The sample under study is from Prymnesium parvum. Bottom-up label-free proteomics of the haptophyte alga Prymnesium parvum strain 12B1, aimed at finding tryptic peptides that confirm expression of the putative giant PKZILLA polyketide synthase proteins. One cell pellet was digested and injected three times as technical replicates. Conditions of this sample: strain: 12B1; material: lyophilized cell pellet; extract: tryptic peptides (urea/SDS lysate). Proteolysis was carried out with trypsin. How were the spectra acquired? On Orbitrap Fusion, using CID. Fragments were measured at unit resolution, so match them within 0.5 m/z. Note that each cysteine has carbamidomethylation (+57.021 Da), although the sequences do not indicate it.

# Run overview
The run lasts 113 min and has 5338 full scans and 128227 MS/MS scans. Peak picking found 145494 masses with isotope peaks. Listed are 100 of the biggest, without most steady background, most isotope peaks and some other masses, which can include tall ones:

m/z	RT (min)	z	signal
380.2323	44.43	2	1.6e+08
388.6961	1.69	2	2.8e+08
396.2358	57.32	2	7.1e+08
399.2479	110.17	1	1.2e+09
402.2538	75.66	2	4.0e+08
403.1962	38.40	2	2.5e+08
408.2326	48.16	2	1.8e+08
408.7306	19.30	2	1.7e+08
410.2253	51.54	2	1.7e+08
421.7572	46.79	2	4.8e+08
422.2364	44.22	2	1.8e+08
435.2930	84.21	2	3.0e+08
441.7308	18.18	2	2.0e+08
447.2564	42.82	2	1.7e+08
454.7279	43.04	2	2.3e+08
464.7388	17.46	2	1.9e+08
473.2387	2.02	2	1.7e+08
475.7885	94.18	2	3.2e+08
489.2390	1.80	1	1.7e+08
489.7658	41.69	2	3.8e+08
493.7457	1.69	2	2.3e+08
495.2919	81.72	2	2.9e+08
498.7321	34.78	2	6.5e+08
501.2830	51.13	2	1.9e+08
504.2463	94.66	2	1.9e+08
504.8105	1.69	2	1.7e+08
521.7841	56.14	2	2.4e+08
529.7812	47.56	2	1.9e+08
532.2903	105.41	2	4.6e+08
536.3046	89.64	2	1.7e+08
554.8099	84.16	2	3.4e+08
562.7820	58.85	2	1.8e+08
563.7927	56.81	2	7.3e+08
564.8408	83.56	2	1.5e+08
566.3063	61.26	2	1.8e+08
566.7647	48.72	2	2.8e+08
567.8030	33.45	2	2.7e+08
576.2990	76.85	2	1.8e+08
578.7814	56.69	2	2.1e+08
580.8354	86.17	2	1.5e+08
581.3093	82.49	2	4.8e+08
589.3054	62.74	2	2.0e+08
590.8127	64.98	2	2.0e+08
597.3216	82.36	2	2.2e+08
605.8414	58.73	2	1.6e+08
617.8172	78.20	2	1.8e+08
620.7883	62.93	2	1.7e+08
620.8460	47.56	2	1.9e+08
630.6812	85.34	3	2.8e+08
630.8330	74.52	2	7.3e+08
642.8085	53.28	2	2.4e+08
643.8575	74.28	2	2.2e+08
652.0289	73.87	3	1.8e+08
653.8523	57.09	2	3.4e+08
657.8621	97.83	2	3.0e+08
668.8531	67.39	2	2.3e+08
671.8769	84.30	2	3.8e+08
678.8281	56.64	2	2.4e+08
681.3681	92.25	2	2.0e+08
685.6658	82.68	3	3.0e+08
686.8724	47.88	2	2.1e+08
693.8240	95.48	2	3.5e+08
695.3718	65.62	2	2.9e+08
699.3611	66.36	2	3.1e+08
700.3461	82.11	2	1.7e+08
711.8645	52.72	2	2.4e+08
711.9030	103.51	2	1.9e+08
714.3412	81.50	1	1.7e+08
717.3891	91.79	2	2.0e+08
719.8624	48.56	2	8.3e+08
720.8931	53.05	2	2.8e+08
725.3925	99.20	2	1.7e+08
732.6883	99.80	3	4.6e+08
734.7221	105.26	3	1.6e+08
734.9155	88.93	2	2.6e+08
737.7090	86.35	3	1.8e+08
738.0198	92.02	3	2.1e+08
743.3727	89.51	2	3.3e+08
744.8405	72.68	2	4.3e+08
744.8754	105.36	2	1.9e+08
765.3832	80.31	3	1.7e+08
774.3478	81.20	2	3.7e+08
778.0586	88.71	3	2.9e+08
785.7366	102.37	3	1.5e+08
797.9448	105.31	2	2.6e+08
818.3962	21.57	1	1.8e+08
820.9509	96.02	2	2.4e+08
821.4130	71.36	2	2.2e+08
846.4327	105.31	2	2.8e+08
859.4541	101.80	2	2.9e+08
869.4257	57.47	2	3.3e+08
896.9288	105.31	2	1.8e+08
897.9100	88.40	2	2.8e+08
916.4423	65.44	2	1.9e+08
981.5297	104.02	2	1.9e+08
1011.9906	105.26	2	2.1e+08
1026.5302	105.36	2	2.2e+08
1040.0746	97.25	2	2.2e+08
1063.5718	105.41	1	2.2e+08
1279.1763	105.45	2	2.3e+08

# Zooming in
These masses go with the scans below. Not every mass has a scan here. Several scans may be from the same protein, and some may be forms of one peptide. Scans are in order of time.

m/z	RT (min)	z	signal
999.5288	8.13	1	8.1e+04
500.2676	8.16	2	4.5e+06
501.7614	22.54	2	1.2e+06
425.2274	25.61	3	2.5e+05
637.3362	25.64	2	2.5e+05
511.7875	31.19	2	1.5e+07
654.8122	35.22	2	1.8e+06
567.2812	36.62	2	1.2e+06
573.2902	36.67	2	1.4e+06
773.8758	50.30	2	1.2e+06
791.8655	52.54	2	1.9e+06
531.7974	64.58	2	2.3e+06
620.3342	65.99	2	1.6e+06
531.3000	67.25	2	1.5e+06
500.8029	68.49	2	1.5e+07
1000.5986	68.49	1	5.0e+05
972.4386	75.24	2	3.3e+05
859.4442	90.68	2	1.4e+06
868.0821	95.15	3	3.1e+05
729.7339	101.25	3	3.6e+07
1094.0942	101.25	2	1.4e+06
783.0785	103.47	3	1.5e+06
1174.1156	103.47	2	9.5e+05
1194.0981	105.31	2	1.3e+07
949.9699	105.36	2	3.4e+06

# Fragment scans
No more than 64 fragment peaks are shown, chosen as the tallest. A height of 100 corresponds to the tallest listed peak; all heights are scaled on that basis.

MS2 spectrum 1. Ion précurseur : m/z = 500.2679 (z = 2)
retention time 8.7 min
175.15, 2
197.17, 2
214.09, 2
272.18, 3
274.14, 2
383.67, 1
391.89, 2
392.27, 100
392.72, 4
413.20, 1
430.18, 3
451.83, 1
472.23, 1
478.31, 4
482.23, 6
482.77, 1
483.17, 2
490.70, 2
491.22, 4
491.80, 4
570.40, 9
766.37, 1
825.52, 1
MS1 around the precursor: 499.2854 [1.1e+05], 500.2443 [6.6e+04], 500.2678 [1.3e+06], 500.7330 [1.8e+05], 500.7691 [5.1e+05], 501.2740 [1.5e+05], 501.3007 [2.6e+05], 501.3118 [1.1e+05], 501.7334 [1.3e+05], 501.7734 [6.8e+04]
Putative peptide: TDGRPLNAR
Reliability: 0.98
Protein: Uncharacterized protein (AB1Y20_003877, A0AB34J7X5)
Peak annotations: 175.15 [y1]; 274.14 [b3]; 392.27 [y7^2+]; 413.20 [b4-17]; 430.18 [b4]; 491.22 [precursor-18^2+]; 570.40 [y5]; 825.52 [b8]

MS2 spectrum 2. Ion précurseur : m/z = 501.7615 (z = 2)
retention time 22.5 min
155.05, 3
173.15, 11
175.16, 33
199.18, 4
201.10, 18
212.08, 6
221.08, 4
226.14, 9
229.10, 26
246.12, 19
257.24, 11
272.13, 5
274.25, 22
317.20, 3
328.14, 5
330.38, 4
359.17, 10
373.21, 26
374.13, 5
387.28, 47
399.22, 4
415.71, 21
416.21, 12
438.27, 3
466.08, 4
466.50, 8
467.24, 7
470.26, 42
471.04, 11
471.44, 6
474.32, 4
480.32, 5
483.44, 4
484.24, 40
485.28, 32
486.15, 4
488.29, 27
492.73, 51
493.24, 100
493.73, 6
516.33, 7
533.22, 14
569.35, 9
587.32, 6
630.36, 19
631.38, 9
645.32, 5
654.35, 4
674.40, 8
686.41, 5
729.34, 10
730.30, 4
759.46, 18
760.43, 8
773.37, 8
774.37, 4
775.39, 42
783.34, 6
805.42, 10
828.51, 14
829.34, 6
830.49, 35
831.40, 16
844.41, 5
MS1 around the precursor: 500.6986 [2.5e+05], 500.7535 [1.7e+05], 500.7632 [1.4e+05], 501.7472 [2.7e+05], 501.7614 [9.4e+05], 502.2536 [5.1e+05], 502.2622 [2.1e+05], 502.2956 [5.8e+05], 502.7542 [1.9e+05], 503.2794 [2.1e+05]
Putative peptide: ATAEEQVVR
Reliability: 0.99
Protein: Orotidine 5'-phosphate decarboxylase (AB1Y20_012056, A0AB34IQP4)
Peak annotations: 155.05 [b2-18]; 173.15 [b2]; 175.16 [y1]; 226.14 [b3-18]; 257.24 [y2-17]; 274.25 [y2]; 373.21 [b4 or y3]; 415.71 [y7^2+]; 466.50 [y8^2+]; 484.24 [b5-18]; 493.24 [precursor-18^2+]; 630.36 [y5 or b6]; 729.34 [b7]; 730.30 [b7 isotope]; 759.46 [y6]; 760.43 [y6 isotope]; 828.51 [b8]; 829.34 [b8 isotope]; 830.49 [y7]; 831.40 [y7 isotope]

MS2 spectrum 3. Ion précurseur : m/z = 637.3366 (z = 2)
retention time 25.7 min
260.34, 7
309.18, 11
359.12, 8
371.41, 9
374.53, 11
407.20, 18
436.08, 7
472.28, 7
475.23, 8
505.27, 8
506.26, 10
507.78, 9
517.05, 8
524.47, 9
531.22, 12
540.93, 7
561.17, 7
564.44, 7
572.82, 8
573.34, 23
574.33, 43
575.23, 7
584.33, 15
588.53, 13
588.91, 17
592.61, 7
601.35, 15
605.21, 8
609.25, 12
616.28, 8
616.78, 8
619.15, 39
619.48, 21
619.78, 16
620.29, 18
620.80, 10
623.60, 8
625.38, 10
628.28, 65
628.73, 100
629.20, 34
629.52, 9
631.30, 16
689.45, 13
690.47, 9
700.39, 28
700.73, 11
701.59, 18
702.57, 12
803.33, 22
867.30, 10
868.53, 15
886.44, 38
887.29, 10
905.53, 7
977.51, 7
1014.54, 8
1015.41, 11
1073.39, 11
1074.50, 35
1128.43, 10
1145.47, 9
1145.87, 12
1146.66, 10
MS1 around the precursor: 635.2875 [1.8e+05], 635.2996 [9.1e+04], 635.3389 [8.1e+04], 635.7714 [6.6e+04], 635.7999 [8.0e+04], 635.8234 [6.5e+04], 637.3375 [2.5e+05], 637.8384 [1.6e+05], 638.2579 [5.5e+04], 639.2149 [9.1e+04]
Putative peptide: KAGSQLDADQIK
Reliability: 0.99
Protein: 4-coumarate--CoA ligase (AB1Y20_004542, A0AB34IYT1)
Peak annotations: 260.34 [y2]; 472.28 [b5]; 507.78 [b10^2+]; 573.34 [y11^2+]; 574.33 [y5]; 575.23 [y5 isotope]; 628.73 [precursor-18^2+]; 689.45 [y6]; 700.39 [b7]; 868.53 [b9-18]; 886.44 [b9]; 887.29 [b9 isotope]; 1014.54 [b10]; 1074.50 [y10]; 1145.47 [y11]

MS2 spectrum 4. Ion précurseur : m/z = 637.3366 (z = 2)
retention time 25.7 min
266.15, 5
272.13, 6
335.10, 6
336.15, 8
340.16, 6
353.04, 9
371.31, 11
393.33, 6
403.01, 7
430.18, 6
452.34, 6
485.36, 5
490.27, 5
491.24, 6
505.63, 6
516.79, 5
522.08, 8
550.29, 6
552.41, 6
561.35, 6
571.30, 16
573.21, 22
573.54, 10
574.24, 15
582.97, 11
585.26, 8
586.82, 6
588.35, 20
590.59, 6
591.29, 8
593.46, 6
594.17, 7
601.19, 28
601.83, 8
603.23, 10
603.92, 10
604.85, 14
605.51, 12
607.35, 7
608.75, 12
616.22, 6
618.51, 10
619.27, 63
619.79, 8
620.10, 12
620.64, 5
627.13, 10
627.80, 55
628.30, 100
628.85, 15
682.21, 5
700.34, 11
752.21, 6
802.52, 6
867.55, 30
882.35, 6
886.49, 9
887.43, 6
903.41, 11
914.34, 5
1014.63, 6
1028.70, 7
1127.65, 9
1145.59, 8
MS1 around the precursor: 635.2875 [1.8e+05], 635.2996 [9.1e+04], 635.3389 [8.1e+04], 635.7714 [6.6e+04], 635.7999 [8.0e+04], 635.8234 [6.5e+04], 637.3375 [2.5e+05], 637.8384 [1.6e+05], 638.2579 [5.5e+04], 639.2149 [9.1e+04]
Same precursor as scan 3 and at about the same time. Shared peaks include scan 3's b7, b9, b10, y11 and y11^2+.
Putative peptide: KAGSQLDADQIK
Reliability: 0.99
Protein: 4-coumarate--CoA ligase (AB1Y20_004542, A0AB34IYT1)
Peak annotations: 371.31 [y3-17]; 485.36 [y4-18]; 573.21 [y11^2+]; 585.26 [b6]; 628.30 [precursor-18^2+]; 700.34 [b7]; 802.52 [y7]; 886.49 [b9]; 887.43 [b9 isotope]; 1014.63 [b10]; 1127.65 [b11]; 1145.59 [y11]

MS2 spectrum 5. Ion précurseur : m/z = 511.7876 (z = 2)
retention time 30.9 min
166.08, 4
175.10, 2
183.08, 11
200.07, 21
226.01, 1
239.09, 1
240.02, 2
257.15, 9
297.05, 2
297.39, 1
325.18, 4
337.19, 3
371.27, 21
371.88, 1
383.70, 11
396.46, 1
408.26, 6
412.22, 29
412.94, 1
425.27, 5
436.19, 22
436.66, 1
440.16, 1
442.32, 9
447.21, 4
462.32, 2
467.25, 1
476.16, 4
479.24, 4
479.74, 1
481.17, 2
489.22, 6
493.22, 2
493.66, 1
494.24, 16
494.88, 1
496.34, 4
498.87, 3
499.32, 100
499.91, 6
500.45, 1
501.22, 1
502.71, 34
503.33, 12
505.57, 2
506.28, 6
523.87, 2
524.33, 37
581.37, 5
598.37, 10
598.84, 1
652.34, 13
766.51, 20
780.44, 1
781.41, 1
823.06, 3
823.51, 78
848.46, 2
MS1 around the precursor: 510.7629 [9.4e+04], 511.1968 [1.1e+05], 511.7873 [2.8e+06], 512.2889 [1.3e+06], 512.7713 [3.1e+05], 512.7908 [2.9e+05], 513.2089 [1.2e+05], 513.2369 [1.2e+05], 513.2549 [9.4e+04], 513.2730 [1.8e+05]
Putative peptide: AQGPAVGAPVR
Reliability: 0.99
Protein: Uncharacterized protein (AB1Y20_003877, A0AB34J7X5)
Peak annotations: 183.08 [b2-17]; 200.07 [b2]; 257.15 [b3]; 337.19 [b4-17]; 371.27 [y3]; 383.70 [y8^2+]; 408.26 [b5-17]; 412.22 [y9^2+]; 442.32 [y4]; 496.34 [a6]; 499.32 [y5]; 502.71 [precursor-18^2+]; 506.28 [b6-18]; 524.33 [b6]; 598.37 [y6]; 652.34 [b8]; 766.51 [y8]; 823.51 [y9]; 848.46 [b10]

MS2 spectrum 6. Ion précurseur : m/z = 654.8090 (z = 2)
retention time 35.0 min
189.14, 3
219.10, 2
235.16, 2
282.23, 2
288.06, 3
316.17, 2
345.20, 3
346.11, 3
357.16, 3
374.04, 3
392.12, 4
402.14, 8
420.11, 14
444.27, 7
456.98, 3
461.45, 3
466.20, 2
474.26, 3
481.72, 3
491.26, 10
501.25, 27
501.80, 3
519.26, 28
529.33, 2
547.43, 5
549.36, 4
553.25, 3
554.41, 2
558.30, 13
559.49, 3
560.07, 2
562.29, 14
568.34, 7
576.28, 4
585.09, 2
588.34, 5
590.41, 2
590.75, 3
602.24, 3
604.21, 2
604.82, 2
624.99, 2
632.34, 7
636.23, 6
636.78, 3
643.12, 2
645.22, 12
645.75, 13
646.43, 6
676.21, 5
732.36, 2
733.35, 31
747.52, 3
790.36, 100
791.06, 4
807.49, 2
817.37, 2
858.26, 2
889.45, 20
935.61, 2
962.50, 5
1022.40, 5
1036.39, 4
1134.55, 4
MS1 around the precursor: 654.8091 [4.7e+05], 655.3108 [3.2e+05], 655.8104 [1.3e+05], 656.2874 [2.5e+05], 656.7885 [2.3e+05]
Putative peptide: AGGSFVGPSGSTER
Reliability: 0.99
Protein: MPN domain-containing protein (AB1Y20_021543, A0AB34JKX4)
Peak annotations: 392.12 [a5]; 402.14 [b5-18]; 420.11 [b5]; 474.26 [y4-18]; 491.26 [a6]; 501.25 [b6-18]; 519.26 [b6]; 549.36 [y5]; 558.30 [b7-18]; 559.49 [b7-18 isotope]; 562.29 [y11^2+]; 576.28 [b7]; 590.75 [y12^2+]; 636.23 [y6]; 645.75 [precursor-18^2+]; 732.36 [a9]; 733.35 [y7]; 790.36 [y8]; 817.37 [b10]; 889.45 [y9]; 1134.55 [b13]

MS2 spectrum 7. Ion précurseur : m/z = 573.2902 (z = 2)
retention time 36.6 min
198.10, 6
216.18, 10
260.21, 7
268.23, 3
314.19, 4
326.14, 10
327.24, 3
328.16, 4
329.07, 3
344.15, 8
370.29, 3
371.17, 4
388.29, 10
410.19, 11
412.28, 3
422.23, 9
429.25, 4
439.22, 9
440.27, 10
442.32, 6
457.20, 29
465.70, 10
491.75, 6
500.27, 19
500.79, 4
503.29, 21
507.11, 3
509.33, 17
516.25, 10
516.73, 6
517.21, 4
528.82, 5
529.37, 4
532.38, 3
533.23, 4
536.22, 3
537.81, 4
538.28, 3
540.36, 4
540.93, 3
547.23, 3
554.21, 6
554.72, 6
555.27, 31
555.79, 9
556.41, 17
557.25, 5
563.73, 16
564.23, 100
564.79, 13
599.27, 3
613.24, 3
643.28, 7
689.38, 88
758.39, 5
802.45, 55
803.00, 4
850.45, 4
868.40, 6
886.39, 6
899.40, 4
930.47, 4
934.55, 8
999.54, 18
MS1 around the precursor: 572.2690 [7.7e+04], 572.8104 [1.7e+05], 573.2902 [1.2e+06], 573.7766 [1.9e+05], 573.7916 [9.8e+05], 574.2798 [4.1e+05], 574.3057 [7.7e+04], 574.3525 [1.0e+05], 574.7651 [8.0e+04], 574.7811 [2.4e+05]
Relative to scan 3, the neutral mass is about 128.09 Da lighter. The peaks in common include that scan's y2 and y6. Moved by the same mass, divided by the ion's charge: that scan's b5 to 344.15 (b4 here), b9 to 758.39 (b8 here), b10 to 886.39 (b9 here), y11^2+ to 509.33 (y9^2+ here).
Putative peptide: AGSQLDADQIK
Reliability: 0.99
Protein: 4-coumarate--CoA ligase (AB1Y20_004542, A0AB34IYT1)
Peak annotations: 198.10 [b3-18]; 216.18 [b3]; 260.21 [y2]; 326.14 [b4-18]; 344.15 [b4]; 370.29 [y3-18]; 388.29 [y3]; 429.25 [a5]; 439.22 [b5-18]; 440.27 [b5-17]; 457.20 [b5]; 465.70 [y8^2+]; 500.27 [y9-18^2+]; 503.29 [y4]; 509.33 [y9^2+]; 537.81 [y10^2+]; 554.21 [b6-18]; 555.27 [b6-17]; 564.23 [precursor-18^2+]; 643.28 [b7]; 689.38 [y6]; 758.39 [b8]; 802.45 [y7]; 868.40 [b9-18]; 886.39 [b9]; 930.47 [y8]; 999.54 [b10]

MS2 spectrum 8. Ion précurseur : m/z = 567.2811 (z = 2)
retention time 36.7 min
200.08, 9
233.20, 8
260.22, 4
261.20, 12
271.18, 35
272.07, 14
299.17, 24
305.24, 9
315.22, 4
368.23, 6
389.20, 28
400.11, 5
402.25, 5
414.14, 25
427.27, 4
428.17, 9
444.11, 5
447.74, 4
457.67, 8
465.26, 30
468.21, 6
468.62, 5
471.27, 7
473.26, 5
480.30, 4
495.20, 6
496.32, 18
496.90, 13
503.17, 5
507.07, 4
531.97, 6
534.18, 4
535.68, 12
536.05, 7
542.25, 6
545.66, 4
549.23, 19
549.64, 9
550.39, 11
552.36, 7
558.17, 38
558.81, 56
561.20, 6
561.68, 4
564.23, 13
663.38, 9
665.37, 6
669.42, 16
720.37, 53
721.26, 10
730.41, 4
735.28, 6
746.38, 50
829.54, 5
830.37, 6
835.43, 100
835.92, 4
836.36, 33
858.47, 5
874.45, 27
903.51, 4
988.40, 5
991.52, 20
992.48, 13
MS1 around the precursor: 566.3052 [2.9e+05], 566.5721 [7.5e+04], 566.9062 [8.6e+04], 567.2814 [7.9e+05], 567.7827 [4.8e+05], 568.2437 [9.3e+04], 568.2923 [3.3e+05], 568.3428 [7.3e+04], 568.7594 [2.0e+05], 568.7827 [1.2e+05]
Putative peptide: AAGVDGVVCSAK
Reliability: 0.99
Protein: Orotidine 5'-phosphate decarboxylase (AB1Y20_012056, A0AB34IQP4)
Peak annotations: 200.08 [b3]; 271.18 [a4]; 299.17 [b4]; 305.24 [y3]; 414.14 [b5]; 465.26 [y4]; 471.27 [b6]; 496.32 [y10^2+]; 531.97 [y11^2+]; 552.36 [b7-18]; 558.17 [precursor-18^2+]; 564.23 [y5]; 663.38 [y6]; 669.42 [b8]; 720.37 [y7]; 721.26 [y7 isotope]; 829.54 [b9]; 835.43 [y8]; 991.52 [y10]; 992.48 [y10 isotope]

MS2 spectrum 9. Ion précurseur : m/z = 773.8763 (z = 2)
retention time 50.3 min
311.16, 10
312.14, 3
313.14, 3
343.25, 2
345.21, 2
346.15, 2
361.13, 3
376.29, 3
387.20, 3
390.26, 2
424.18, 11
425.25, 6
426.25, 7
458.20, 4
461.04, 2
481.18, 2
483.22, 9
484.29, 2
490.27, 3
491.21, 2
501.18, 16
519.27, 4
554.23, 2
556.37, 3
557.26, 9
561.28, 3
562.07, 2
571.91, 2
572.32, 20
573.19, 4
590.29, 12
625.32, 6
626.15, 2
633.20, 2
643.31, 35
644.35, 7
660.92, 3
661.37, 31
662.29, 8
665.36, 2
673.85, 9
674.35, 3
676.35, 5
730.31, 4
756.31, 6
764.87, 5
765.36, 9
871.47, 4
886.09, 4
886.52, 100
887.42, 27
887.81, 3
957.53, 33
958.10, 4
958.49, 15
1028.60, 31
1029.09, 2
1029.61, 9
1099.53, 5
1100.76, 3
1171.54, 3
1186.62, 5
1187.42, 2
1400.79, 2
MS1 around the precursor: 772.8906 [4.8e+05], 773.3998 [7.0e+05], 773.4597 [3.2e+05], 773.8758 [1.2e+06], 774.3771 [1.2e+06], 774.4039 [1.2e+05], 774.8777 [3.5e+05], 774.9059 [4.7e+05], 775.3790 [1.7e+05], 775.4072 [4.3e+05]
Putative peptide: SICSAAAPLDANTQK
Reliability: 0.99
Protein: 4-coumarate--CoA ligase (AB1Y20_004542, A0AB34IYT1)
Peak annotations: 343.25 [b3-18]; 361.13 [b3]; 376.29 [y3]; 490.27 [y4]; 501.18 [b5-18]; 519.27 [b5]; 561.28 [y5]; 572.32 [b6-18]; 573.19 [b6-18 isotope]; 590.29 [b6]; 643.31 [b7-18]; 644.35 [b7-18 isotope]; 661.37 [b7]; 662.29 [b7 isotope]; 673.85 [y13^2+]; 676.35 [y6]; 764.87 [precursor-18^2+]; 871.47 [b9]; 886.52 [y8]; 887.42 [y8 isotope]; 957.53 [y9]; 1028.60 [y10]; 1099.53 [y11]; 1171.54 [b12]; 1186.62 [y12]; 1187.42 [y12 isotope]

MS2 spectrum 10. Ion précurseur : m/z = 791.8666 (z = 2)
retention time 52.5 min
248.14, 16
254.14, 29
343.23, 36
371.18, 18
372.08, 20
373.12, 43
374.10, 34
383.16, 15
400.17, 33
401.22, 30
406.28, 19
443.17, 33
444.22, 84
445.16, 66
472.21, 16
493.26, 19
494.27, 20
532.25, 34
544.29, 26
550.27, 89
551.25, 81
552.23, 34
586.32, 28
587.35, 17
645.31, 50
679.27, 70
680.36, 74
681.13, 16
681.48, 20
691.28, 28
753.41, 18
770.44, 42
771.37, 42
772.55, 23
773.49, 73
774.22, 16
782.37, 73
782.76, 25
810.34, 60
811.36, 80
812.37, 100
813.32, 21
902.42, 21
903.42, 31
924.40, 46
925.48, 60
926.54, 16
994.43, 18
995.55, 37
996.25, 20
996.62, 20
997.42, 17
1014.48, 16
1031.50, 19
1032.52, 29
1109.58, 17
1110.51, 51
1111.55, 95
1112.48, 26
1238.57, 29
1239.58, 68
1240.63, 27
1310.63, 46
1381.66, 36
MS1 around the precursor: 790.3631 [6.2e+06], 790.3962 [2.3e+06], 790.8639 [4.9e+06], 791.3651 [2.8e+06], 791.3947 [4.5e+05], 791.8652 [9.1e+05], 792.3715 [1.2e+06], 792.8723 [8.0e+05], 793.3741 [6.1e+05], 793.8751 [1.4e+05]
Putative peptide: VTAAQ(+0.98)DALMEGSGDSK at M+2
Reliability: 0.65
Could also be: VTAAQDALMEGSGDSK at M+3 (prob. 0.25)
A deamidated peptide is hard to tell from a heavier isotope of the unmodified one.
Protein: AP complex mu/sigma subunit domain-containing protein (AB1Y20_011120, A0AB34IP27)
Peak annotations, taking the likeliest candidate: 254.14 [b3-18]; 343.23 [b4]; 406.28 [y4]; 444.22 [a5]; 472.21 [b5]; 493.26 [y5]; 550.27 [y6]; 679.27 [y7]; 691.28 [y14^2+]; 753.41 [b8-18]; 810.34 [y8]; 902.42 [b9]; 994.43 [y10]; 1014.48 [b10-17]; 1031.50 [b10]; 1109.58 [y11]; 1238.57 [y12]

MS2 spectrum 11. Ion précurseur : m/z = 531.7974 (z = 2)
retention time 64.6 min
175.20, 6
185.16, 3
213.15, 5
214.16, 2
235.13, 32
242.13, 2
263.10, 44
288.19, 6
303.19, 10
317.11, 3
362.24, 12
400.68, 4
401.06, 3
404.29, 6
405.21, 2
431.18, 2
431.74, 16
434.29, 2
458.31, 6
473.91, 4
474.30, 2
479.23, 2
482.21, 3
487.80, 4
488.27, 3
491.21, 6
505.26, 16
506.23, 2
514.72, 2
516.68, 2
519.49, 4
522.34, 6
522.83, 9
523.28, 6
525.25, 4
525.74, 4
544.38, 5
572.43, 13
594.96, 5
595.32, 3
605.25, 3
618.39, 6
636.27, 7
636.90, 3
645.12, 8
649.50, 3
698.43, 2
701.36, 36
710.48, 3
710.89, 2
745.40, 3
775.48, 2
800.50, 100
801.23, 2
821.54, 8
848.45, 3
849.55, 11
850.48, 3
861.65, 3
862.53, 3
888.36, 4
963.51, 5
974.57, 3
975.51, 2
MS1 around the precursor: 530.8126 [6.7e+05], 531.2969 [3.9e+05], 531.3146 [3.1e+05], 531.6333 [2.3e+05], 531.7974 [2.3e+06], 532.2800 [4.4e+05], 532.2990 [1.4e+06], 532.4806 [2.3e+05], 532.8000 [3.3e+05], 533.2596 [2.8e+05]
Putative peptide: VYVENGLLR
Reliability: 0.99
Protein: Uncharacterized protein (AB1Y20_003877, A0AB34J7X5)
Peak annotations: 175.20 [y1]; 235.13 [a2]; 263.10 [b2]; 288.19 [y2]; 362.24 [b3]; 458.31 [y4]; 491.21 [b4]; 522.83 [precursor-18^2+]; 572.43 [y5]; 605.25 [b5]; 701.36 [y6]; 775.48 [b7]; 800.50 [y7]; 963.51 [y8]

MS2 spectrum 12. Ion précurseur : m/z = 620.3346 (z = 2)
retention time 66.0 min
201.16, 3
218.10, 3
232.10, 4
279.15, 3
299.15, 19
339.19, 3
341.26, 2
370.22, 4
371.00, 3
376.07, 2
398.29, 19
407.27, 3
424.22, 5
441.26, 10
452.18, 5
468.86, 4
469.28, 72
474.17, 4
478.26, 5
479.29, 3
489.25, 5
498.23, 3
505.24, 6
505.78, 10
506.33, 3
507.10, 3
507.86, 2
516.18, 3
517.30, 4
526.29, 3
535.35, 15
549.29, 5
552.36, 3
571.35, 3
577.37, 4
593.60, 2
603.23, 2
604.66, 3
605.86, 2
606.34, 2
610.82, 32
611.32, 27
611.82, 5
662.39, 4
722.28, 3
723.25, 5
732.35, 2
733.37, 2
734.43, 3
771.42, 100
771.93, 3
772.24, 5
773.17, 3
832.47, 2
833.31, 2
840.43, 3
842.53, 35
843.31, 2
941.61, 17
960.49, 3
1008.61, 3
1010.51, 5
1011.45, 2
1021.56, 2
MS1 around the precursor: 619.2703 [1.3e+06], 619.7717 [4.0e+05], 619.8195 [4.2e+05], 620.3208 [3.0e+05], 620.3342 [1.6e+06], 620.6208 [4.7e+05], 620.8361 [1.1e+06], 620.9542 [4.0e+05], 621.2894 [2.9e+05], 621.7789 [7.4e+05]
Putative peptide: GLQVAPAELEGR
Reliability: 0.99
Protein: 4-coumarate--CoA ligase (AB1Y20_004542, A0AB34IYT1)
Peak annotations: 232.10 [y2]; 299.15 [b3]; 370.22 [a4]; 398.29 [b4]; 441.26 [a5]; 452.18 [b5-17]; 469.28 [b5]; 474.17 [y4]; 535.35 [y10^2+]; 549.29 [b6-17]; 603.23 [y5]; 611.32 [precursor-18^2+]; 771.42 [y7]; 842.53 [y8]; 941.61 [y9]; 1008.61 [b10]

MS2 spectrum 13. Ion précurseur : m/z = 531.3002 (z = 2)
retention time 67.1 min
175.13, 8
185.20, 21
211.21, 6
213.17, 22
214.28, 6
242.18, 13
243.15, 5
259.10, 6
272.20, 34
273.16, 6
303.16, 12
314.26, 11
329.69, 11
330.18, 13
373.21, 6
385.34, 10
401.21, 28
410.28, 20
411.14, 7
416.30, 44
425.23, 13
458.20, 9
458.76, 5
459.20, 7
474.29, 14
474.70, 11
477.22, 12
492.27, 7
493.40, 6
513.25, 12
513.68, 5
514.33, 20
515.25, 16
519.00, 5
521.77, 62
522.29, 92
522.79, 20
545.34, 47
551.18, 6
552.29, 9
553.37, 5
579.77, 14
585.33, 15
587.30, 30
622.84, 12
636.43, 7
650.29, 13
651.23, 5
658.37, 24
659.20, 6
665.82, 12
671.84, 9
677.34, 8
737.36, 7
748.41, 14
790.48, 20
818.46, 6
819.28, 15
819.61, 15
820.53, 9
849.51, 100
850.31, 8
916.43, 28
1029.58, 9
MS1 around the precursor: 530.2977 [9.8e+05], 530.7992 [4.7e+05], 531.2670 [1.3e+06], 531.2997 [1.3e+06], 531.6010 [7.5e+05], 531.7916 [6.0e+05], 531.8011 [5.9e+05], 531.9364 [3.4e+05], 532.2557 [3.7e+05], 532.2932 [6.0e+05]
Putative peptide: VITYAELPR
Reliability: 0.99
Protein: 4-coumarate--CoA ligase (AB1Y20_004542, A0AB34IYT1)
Peak annotations: 175.13 [y1]; 185.20 [a2]; 213.17 [b2]; 272.20 [y2]; 314.26 [b3]; 385.34 [y3]; 416.30 [y7-18^2+]; 425.23 [y7^2+]; 477.22 [b4]; 514.33 [y4]; 522.29 [precursor-18^2+]; 585.33 [y5]; 677.34 [b6]; 748.41 [y6]; 790.48 [b7]; 849.51 [y7]

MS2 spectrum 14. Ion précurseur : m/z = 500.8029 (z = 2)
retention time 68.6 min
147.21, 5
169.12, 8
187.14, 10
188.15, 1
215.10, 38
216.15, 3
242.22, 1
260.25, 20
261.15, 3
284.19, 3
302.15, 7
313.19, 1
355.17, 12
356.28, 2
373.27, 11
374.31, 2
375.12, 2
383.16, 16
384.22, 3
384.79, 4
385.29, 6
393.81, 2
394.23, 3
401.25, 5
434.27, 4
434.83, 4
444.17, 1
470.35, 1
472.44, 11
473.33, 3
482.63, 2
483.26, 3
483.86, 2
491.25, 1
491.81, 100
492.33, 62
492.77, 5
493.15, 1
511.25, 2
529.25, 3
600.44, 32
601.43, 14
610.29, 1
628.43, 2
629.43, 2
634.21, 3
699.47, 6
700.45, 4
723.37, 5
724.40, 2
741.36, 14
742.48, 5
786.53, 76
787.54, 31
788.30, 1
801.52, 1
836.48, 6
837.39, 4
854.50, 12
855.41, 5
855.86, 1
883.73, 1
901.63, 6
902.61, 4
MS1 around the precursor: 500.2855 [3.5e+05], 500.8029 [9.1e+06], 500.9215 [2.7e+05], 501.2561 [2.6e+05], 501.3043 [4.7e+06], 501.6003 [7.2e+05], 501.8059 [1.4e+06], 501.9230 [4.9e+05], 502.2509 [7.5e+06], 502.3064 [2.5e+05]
Putative peptide: VDSVQVLLK
Reliability: 0.99
Protein: a variant or close relative of Uncharacterized protein (AB1Y20_003877, A0AB34J7X5)
Peak annotations: 147.21 [y1]; 187.14 [a2]; 215.10 [b2]; 260.25 [y2]; 284.19 [b3-18]; 302.15 [b3]; 355.17 [y3-18]; 373.27 [y3]; 374.31 [y3 isotope]; 383.16 [b4-18]; 384.22 [b4-18 isotope]; 401.25 [b4]; 472.44 [y4]; 473.33 [y4 isotope]; 491.81 [precursor-18^2+]; 529.25 [b5]; 600.44 [y5]; 601.43 [y5 isotope]; 628.43 [b6]; 699.47 [y6]; 723.37 [b7-18]; 741.36 [b7]; 742.48 [b7 isotope]; 786.53 [y7]; 787.54 [y7 isotope]; 836.48 [b8-18]; 837.39 [b8-18 isotope]; 854.50 [b8]; 855.41 [b8 isotope]; 901.63 [y8]; 902.61 [y8 isotope]

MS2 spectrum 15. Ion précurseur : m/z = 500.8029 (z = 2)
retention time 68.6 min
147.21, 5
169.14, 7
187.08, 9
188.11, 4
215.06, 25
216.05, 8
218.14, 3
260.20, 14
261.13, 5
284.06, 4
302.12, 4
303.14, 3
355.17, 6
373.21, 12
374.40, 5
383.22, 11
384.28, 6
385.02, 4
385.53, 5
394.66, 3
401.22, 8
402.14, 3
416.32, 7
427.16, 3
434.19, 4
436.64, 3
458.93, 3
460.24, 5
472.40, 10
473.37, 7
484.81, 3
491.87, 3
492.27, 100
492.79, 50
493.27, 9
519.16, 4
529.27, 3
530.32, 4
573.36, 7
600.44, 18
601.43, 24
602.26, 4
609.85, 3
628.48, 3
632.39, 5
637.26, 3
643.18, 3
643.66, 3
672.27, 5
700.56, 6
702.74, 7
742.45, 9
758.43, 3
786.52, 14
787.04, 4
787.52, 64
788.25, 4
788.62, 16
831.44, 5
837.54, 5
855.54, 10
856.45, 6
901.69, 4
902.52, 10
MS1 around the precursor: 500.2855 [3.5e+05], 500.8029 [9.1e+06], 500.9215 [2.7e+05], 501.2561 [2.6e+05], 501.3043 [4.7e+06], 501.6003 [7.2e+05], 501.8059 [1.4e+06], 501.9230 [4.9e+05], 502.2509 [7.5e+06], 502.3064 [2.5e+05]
Same precursor as scan 14 and at about the same time. Shared peaks include scan 14's b5, b6, y1, y2, y3, y4, y5 and y7.
Putative peptide: VDSVQVLLK
Reliability: 0.99
Protein: a variant or close relative of Uncharacterized protein (AB1Y20_003877, A0AB34J7X5)
Peak annotations: 147.21 [y1]; 187.08 [a2]; 215.06 [b2]; 260.20 [y2]; 284.06 [b3-18]; 302.12 [b3]; 373.21 [y3]; 383.22 [b4-18]; 401.22 [b4]; 402.14 [b4 isotope]; 472.40 [y4]; 492.27 [precursor-18^2+]; 492.79 [precursor-17^2+]; 529.27 [b5]; 600.44 [y5]; 628.48 [b6]; 786.52 [y7]; 837.54 [b8-17]

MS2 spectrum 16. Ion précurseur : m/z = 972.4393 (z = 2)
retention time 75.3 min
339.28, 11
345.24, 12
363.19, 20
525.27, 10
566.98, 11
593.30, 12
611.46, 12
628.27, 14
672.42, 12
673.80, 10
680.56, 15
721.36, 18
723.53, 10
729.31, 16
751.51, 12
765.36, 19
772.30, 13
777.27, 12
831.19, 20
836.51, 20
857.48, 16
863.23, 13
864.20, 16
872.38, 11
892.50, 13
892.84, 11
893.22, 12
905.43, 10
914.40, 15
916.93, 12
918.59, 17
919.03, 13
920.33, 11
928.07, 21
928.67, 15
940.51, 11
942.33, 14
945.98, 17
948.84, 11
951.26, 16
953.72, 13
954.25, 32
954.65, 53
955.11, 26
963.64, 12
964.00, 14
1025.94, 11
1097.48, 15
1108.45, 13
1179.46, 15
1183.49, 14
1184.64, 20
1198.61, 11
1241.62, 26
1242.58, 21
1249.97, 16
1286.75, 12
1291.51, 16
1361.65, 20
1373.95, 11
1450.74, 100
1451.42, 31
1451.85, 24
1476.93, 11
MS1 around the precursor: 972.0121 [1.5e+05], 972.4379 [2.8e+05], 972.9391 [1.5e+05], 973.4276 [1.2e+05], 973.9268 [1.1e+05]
Putative peptide: YQAMPSSAHPIDLNEEAA
Reliability: 0.90
Protein: DUF1232 domain-containing protein (AB1Y20_004981, A0AB34J2V5)
Peak annotations: 345.24 [b3-18]; 363.19 [b3]; 628.27 [y6-18]; 765.36 [b7]; 836.51 [b8]; 857.48 [y8-17]; 963.64 [precursor-18^2+]; 1108.45 [y10]; 1179.46 [y11]; 1183.49 [b11]; 1450.74 [y14]

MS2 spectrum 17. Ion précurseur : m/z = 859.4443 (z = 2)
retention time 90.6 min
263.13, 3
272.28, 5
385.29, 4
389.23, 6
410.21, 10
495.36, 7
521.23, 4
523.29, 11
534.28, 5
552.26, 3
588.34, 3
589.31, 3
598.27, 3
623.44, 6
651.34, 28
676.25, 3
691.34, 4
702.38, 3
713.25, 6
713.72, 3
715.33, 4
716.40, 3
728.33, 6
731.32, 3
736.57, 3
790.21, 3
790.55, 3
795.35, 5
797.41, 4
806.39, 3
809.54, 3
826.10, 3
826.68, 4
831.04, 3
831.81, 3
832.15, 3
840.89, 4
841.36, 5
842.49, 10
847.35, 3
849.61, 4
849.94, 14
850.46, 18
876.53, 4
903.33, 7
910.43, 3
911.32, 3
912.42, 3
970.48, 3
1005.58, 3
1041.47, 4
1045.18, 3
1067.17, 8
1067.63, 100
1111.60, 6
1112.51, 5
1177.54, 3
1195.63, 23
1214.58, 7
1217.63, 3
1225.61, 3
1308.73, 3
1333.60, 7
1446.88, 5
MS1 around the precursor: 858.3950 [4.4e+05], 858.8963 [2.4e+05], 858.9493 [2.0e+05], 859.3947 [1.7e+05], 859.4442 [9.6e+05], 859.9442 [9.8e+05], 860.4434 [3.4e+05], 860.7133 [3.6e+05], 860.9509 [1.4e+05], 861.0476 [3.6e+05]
Putative peptide: YVFIQPGAEGGDVLPR
Reliability: 0.99
Protein: CoA-binding domain-containing protein (AB1Y20_002641, A0AB34J9Q8)
Peak annotations: 263.13 [b2]; 272.28 [y2]; 385.29 [y3]; 410.21 [b3]; 495.36 [a4]; 523.29 [b4]; 623.44 [a5]; 651.34 [b5]; 713.25 [y7]; 731.32 [b6-17]; 842.49 [y8]; 850.46 [precursor-18^2+]; 876.53 [b8]; 970.48 [y10]; 1005.58 [b9]; 1067.63 [y11]; 1177.54 [y12-18]; 1195.63 [y12]; 1217.63 [b12-17]; 1308.73 [y13]; 1333.60 [b13]; 1446.88 [b14]

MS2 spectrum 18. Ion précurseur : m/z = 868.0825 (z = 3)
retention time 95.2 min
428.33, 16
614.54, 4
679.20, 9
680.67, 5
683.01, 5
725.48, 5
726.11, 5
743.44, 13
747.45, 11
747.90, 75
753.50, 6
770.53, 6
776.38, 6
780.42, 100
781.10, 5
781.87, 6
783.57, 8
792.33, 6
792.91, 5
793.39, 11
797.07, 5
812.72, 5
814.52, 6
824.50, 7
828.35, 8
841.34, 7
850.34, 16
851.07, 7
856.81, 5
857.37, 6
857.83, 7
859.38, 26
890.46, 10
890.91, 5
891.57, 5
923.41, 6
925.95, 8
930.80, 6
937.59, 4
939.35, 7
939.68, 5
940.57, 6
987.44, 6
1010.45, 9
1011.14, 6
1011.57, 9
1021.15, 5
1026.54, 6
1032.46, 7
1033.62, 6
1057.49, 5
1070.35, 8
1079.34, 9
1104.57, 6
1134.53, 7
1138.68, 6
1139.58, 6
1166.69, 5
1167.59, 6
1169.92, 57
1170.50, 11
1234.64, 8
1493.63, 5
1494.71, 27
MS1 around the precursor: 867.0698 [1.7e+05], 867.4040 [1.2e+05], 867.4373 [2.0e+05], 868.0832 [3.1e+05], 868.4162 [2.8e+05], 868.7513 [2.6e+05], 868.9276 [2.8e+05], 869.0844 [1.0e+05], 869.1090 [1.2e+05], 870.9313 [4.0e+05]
Putative peptide: TYPQGFHPPDEVTNEFESVPLAK
Reliability: 0.90
Protein: MPN domain-containing protein (AB1Y20_021543, A0AB34JKX4)
Peak annotations: 428.33 [y4]; 614.54 [y6]; 725.48 [y7-18]; 743.44 [y7]; 747.90 [y20^3+]; 780.42 [y21^3+ or y14-18^2+]; 792.33 [b14^2+]; 856.81 [b15^2+]; 890.46 [y8]; 1079.34 [b19-18^2+ or b19-17^2+]; 1169.92 [y21^2+]; 1234.64 [y11]

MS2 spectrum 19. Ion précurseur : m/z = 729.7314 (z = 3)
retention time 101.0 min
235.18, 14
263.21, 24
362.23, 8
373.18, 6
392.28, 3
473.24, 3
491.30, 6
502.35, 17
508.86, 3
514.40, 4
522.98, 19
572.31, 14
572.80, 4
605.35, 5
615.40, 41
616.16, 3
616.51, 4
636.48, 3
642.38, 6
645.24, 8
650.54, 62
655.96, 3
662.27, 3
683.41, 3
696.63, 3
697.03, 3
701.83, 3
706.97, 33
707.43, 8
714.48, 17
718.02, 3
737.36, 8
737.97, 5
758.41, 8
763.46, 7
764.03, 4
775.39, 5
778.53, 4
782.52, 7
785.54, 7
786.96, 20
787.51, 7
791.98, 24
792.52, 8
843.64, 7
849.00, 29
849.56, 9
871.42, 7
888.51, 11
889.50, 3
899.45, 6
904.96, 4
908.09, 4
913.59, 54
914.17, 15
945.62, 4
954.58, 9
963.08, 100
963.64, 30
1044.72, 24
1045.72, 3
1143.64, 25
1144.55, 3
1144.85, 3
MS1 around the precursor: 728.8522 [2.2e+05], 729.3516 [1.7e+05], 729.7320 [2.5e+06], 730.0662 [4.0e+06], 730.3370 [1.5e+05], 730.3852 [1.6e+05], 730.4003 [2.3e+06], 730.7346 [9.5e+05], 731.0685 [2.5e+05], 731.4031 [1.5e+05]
Against scan 11, the neutral mass is about 1124.59 Da heavier. Recurring here: scan 11's b2, b3, b4, b5 and b7.
Putative peptide: VYVENGLLRPFNAVIETPR
Reliability: 0.99
Protein: Uncharacterized protein (AB1Y20_003877, A0AB34J7X5)
Peak annotations: 235.18 [a2]; 263.21 [b2]; 362.23 [b3]; 373.18 [y3]; 473.24 [b4-18]; 491.30 [b4]; 502.35 [y4]; 522.98 [b9^2+]; 572.31 [y10^2+]; 605.35 [b5]; 615.40 [y5]; 645.24 [b11^2+]; 650.54 [y11^2+]; 662.27 [b6]; 701.83 [b12^2+]; 706.97 [y12^2+]; 714.48 [y6]; 737.36 [b13^2+]; 758.41 [b7-17]; 763.46 [y13^2+]; 775.39 [b7]; 785.54 [y7]; 786.96 [b14^2+]; 791.98 [y14^2+]; 843.64 [b15^2+]; 849.00 [y15^2+]; 888.51 [b8]; 889.50 [b8 isotope]; 899.45 [y8]; 908.09 [b16^2+]; 913.59 [y16^2+]; 963.08 [y17^2+]; 1044.72 [y18^2+ or b9]; 1143.64 [y10]; 1144.55 [y10 isotope]

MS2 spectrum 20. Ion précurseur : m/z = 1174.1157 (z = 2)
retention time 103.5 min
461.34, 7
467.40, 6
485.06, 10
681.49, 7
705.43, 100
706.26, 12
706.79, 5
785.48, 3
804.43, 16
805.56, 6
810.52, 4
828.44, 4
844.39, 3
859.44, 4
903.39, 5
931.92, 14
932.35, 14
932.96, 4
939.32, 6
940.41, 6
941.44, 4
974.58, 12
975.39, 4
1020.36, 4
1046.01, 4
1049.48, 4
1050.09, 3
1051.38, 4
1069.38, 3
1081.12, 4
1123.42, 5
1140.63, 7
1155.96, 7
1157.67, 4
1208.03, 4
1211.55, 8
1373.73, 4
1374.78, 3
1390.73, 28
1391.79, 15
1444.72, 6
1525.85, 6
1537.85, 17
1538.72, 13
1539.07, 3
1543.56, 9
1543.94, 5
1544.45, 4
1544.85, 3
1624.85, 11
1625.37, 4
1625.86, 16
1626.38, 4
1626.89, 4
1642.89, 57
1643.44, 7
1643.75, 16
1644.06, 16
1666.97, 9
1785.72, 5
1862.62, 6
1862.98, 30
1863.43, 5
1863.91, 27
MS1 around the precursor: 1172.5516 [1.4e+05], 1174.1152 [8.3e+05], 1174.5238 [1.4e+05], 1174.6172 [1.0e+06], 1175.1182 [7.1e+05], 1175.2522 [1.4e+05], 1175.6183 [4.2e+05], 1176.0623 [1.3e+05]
Putative peptide: VVNTAPVEFPM(+15.99)TAAVVPFTVNK
Reliability: 0.90
Protein: Uncharacterized protein (AB1Y20_003877, A0AB34J7X5)
Peak annotations: 461.34 [y4]; 467.40 [b5-18]; 681.49 [b7]; 705.43 [y6]; 706.26 [y6 isotope]; 804.43 [y7]; 805.56 [y7 isotope]; 810.52 [b8]; 932.35 [y17^2+]; 940.41 [b9-17]; 941.44 [b9-17 isotope]; 974.58 [y9]; 975.39 [y9 isotope]; 1390.73 [y13]; 1391.79 [y13 isotope]; 1444.72 [b14]; 1525.85 [b15-18]; 1537.85 [y14]; 1538.72 [y14 isotope]; 1543.94 [b15]; 1624.85 [b16-18]; 1625.86 [b16-17]; 1642.89 [b16]; 1666.97 [y15]; 1862.98 [y17]

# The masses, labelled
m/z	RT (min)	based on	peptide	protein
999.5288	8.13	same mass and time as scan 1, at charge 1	TDGRPLNAR	Uncharacterized protein (A0AB34J7X5)
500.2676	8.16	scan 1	TDGRPLNAR	Uncharacterized protein (A0AB34J7X5)
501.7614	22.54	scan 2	ATAEEQVVR	Orotidine 5'-phosphate decarboxylase (A0AB34IQP4)
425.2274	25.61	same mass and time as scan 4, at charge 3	KAGSQLDADQIK	4-coumarate--CoA ligase (A0AB34IYT1)
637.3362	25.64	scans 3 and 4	KAGSQLDADQIK	4-coumarate--CoA ligase (A0AB34IYT1)
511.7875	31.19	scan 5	AQGPAVGAPVR	Uncharacterized protein (A0AB34J7X5)
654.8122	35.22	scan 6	AGGSFVGPSGSTER	MPN domain-containing protein (A0AB34JKX4)
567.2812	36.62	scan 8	AAGVDGVVCSAK	Orotidine 5'-phosphate decarboxylase (A0AB34IQP4)
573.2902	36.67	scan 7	AGSQLDADQIK	4-coumarate--CoA ligase (A0AB34IYT1)
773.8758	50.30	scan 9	SICSAAAPLDANTQK	4-coumarate--CoA ligase (A0AB34IYT1)
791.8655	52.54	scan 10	VTAAQ(+0.98)DALMEGSGDSK at M+2 (uncertain)	AP complex mu/sigma subunit domain-containing protein (A0AB34IP27)
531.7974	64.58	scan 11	VYVENGLLR	Uncharacterized protein (A0AB34J7X5)
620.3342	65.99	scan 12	GLQVAPAELEGR	4-coumarate--CoA ligase (A0AB34IYT1)
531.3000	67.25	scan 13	VITYAELPR	4-coumarate--CoA ligase (A0AB34IYT1)
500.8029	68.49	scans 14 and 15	VDSVQVLLK	a variant or close relative of Uncharacterized protein (A0AB34J7X5)
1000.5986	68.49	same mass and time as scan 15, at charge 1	VDSVQVLLK	a variant or close relative of Uncharacterized protein (A0AB34J7X5)
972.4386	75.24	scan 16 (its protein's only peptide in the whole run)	YQAMPSSAHPIDLNEEAA	DUF1232 domain-containing protein (A0AB34J2V5) (rests on one peptide)
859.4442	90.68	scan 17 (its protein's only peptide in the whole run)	YVFIQPGAEGGDVLPR	CoA-binding domain-containing protein (A0AB34J9Q8) (rests on one peptide)
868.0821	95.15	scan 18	TYPQGFHPPDEVTNEFESVPLAK	MPN domain-containing protein (A0AB34JKX4)
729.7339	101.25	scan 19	VYVENGLLRPFNAVIETPR	Uncharacterized protein (A0AB34J7X5)
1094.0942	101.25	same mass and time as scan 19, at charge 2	VYVENGLLRPFNAVIETPR	Uncharacterized protein (A0AB34J7X5)
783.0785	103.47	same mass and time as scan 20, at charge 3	VVNTAPVEFPM(+15.99)TAAVVPFTVNK	Uncharacterized protein (A0AB34J7X5)
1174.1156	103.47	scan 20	VVNTAPVEFPM(+15.99)TAAVVPFTVNK	Uncharacterized protein (A0AB34J7X5)
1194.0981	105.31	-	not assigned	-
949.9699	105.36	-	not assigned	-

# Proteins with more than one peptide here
- Scans 1, 5, 11, 14, 15, 19 and 20: 6 peptides of Uncharacterized protein (AB1Y20_003877, A0AB34J7X5) or of its close relatives.
- Scans 2 and 8: 2 peptides of Orotidine 5'-phosphate decarboxylase (AB1Y20_012056, A0AB34IQP4). These scans cover residues 133-141 and 148-159 of its 235 residues.
- Scans 3, 4, 7, 9, 12 and 13: 5 peptides of 4-coumarate--CoA ligase (AB1Y20_004542, A0AB34IYT1). These scans cover residues 70-78, 322-336, 456-467 and 498-509 of its 545 residues.
- Scans 6 and 18: 2 peptides of MPN domain-containing protein (AB1Y20_021543, A0AB34JKX4). These scans cover residues 194-216 and 292-305 of its 358 residues.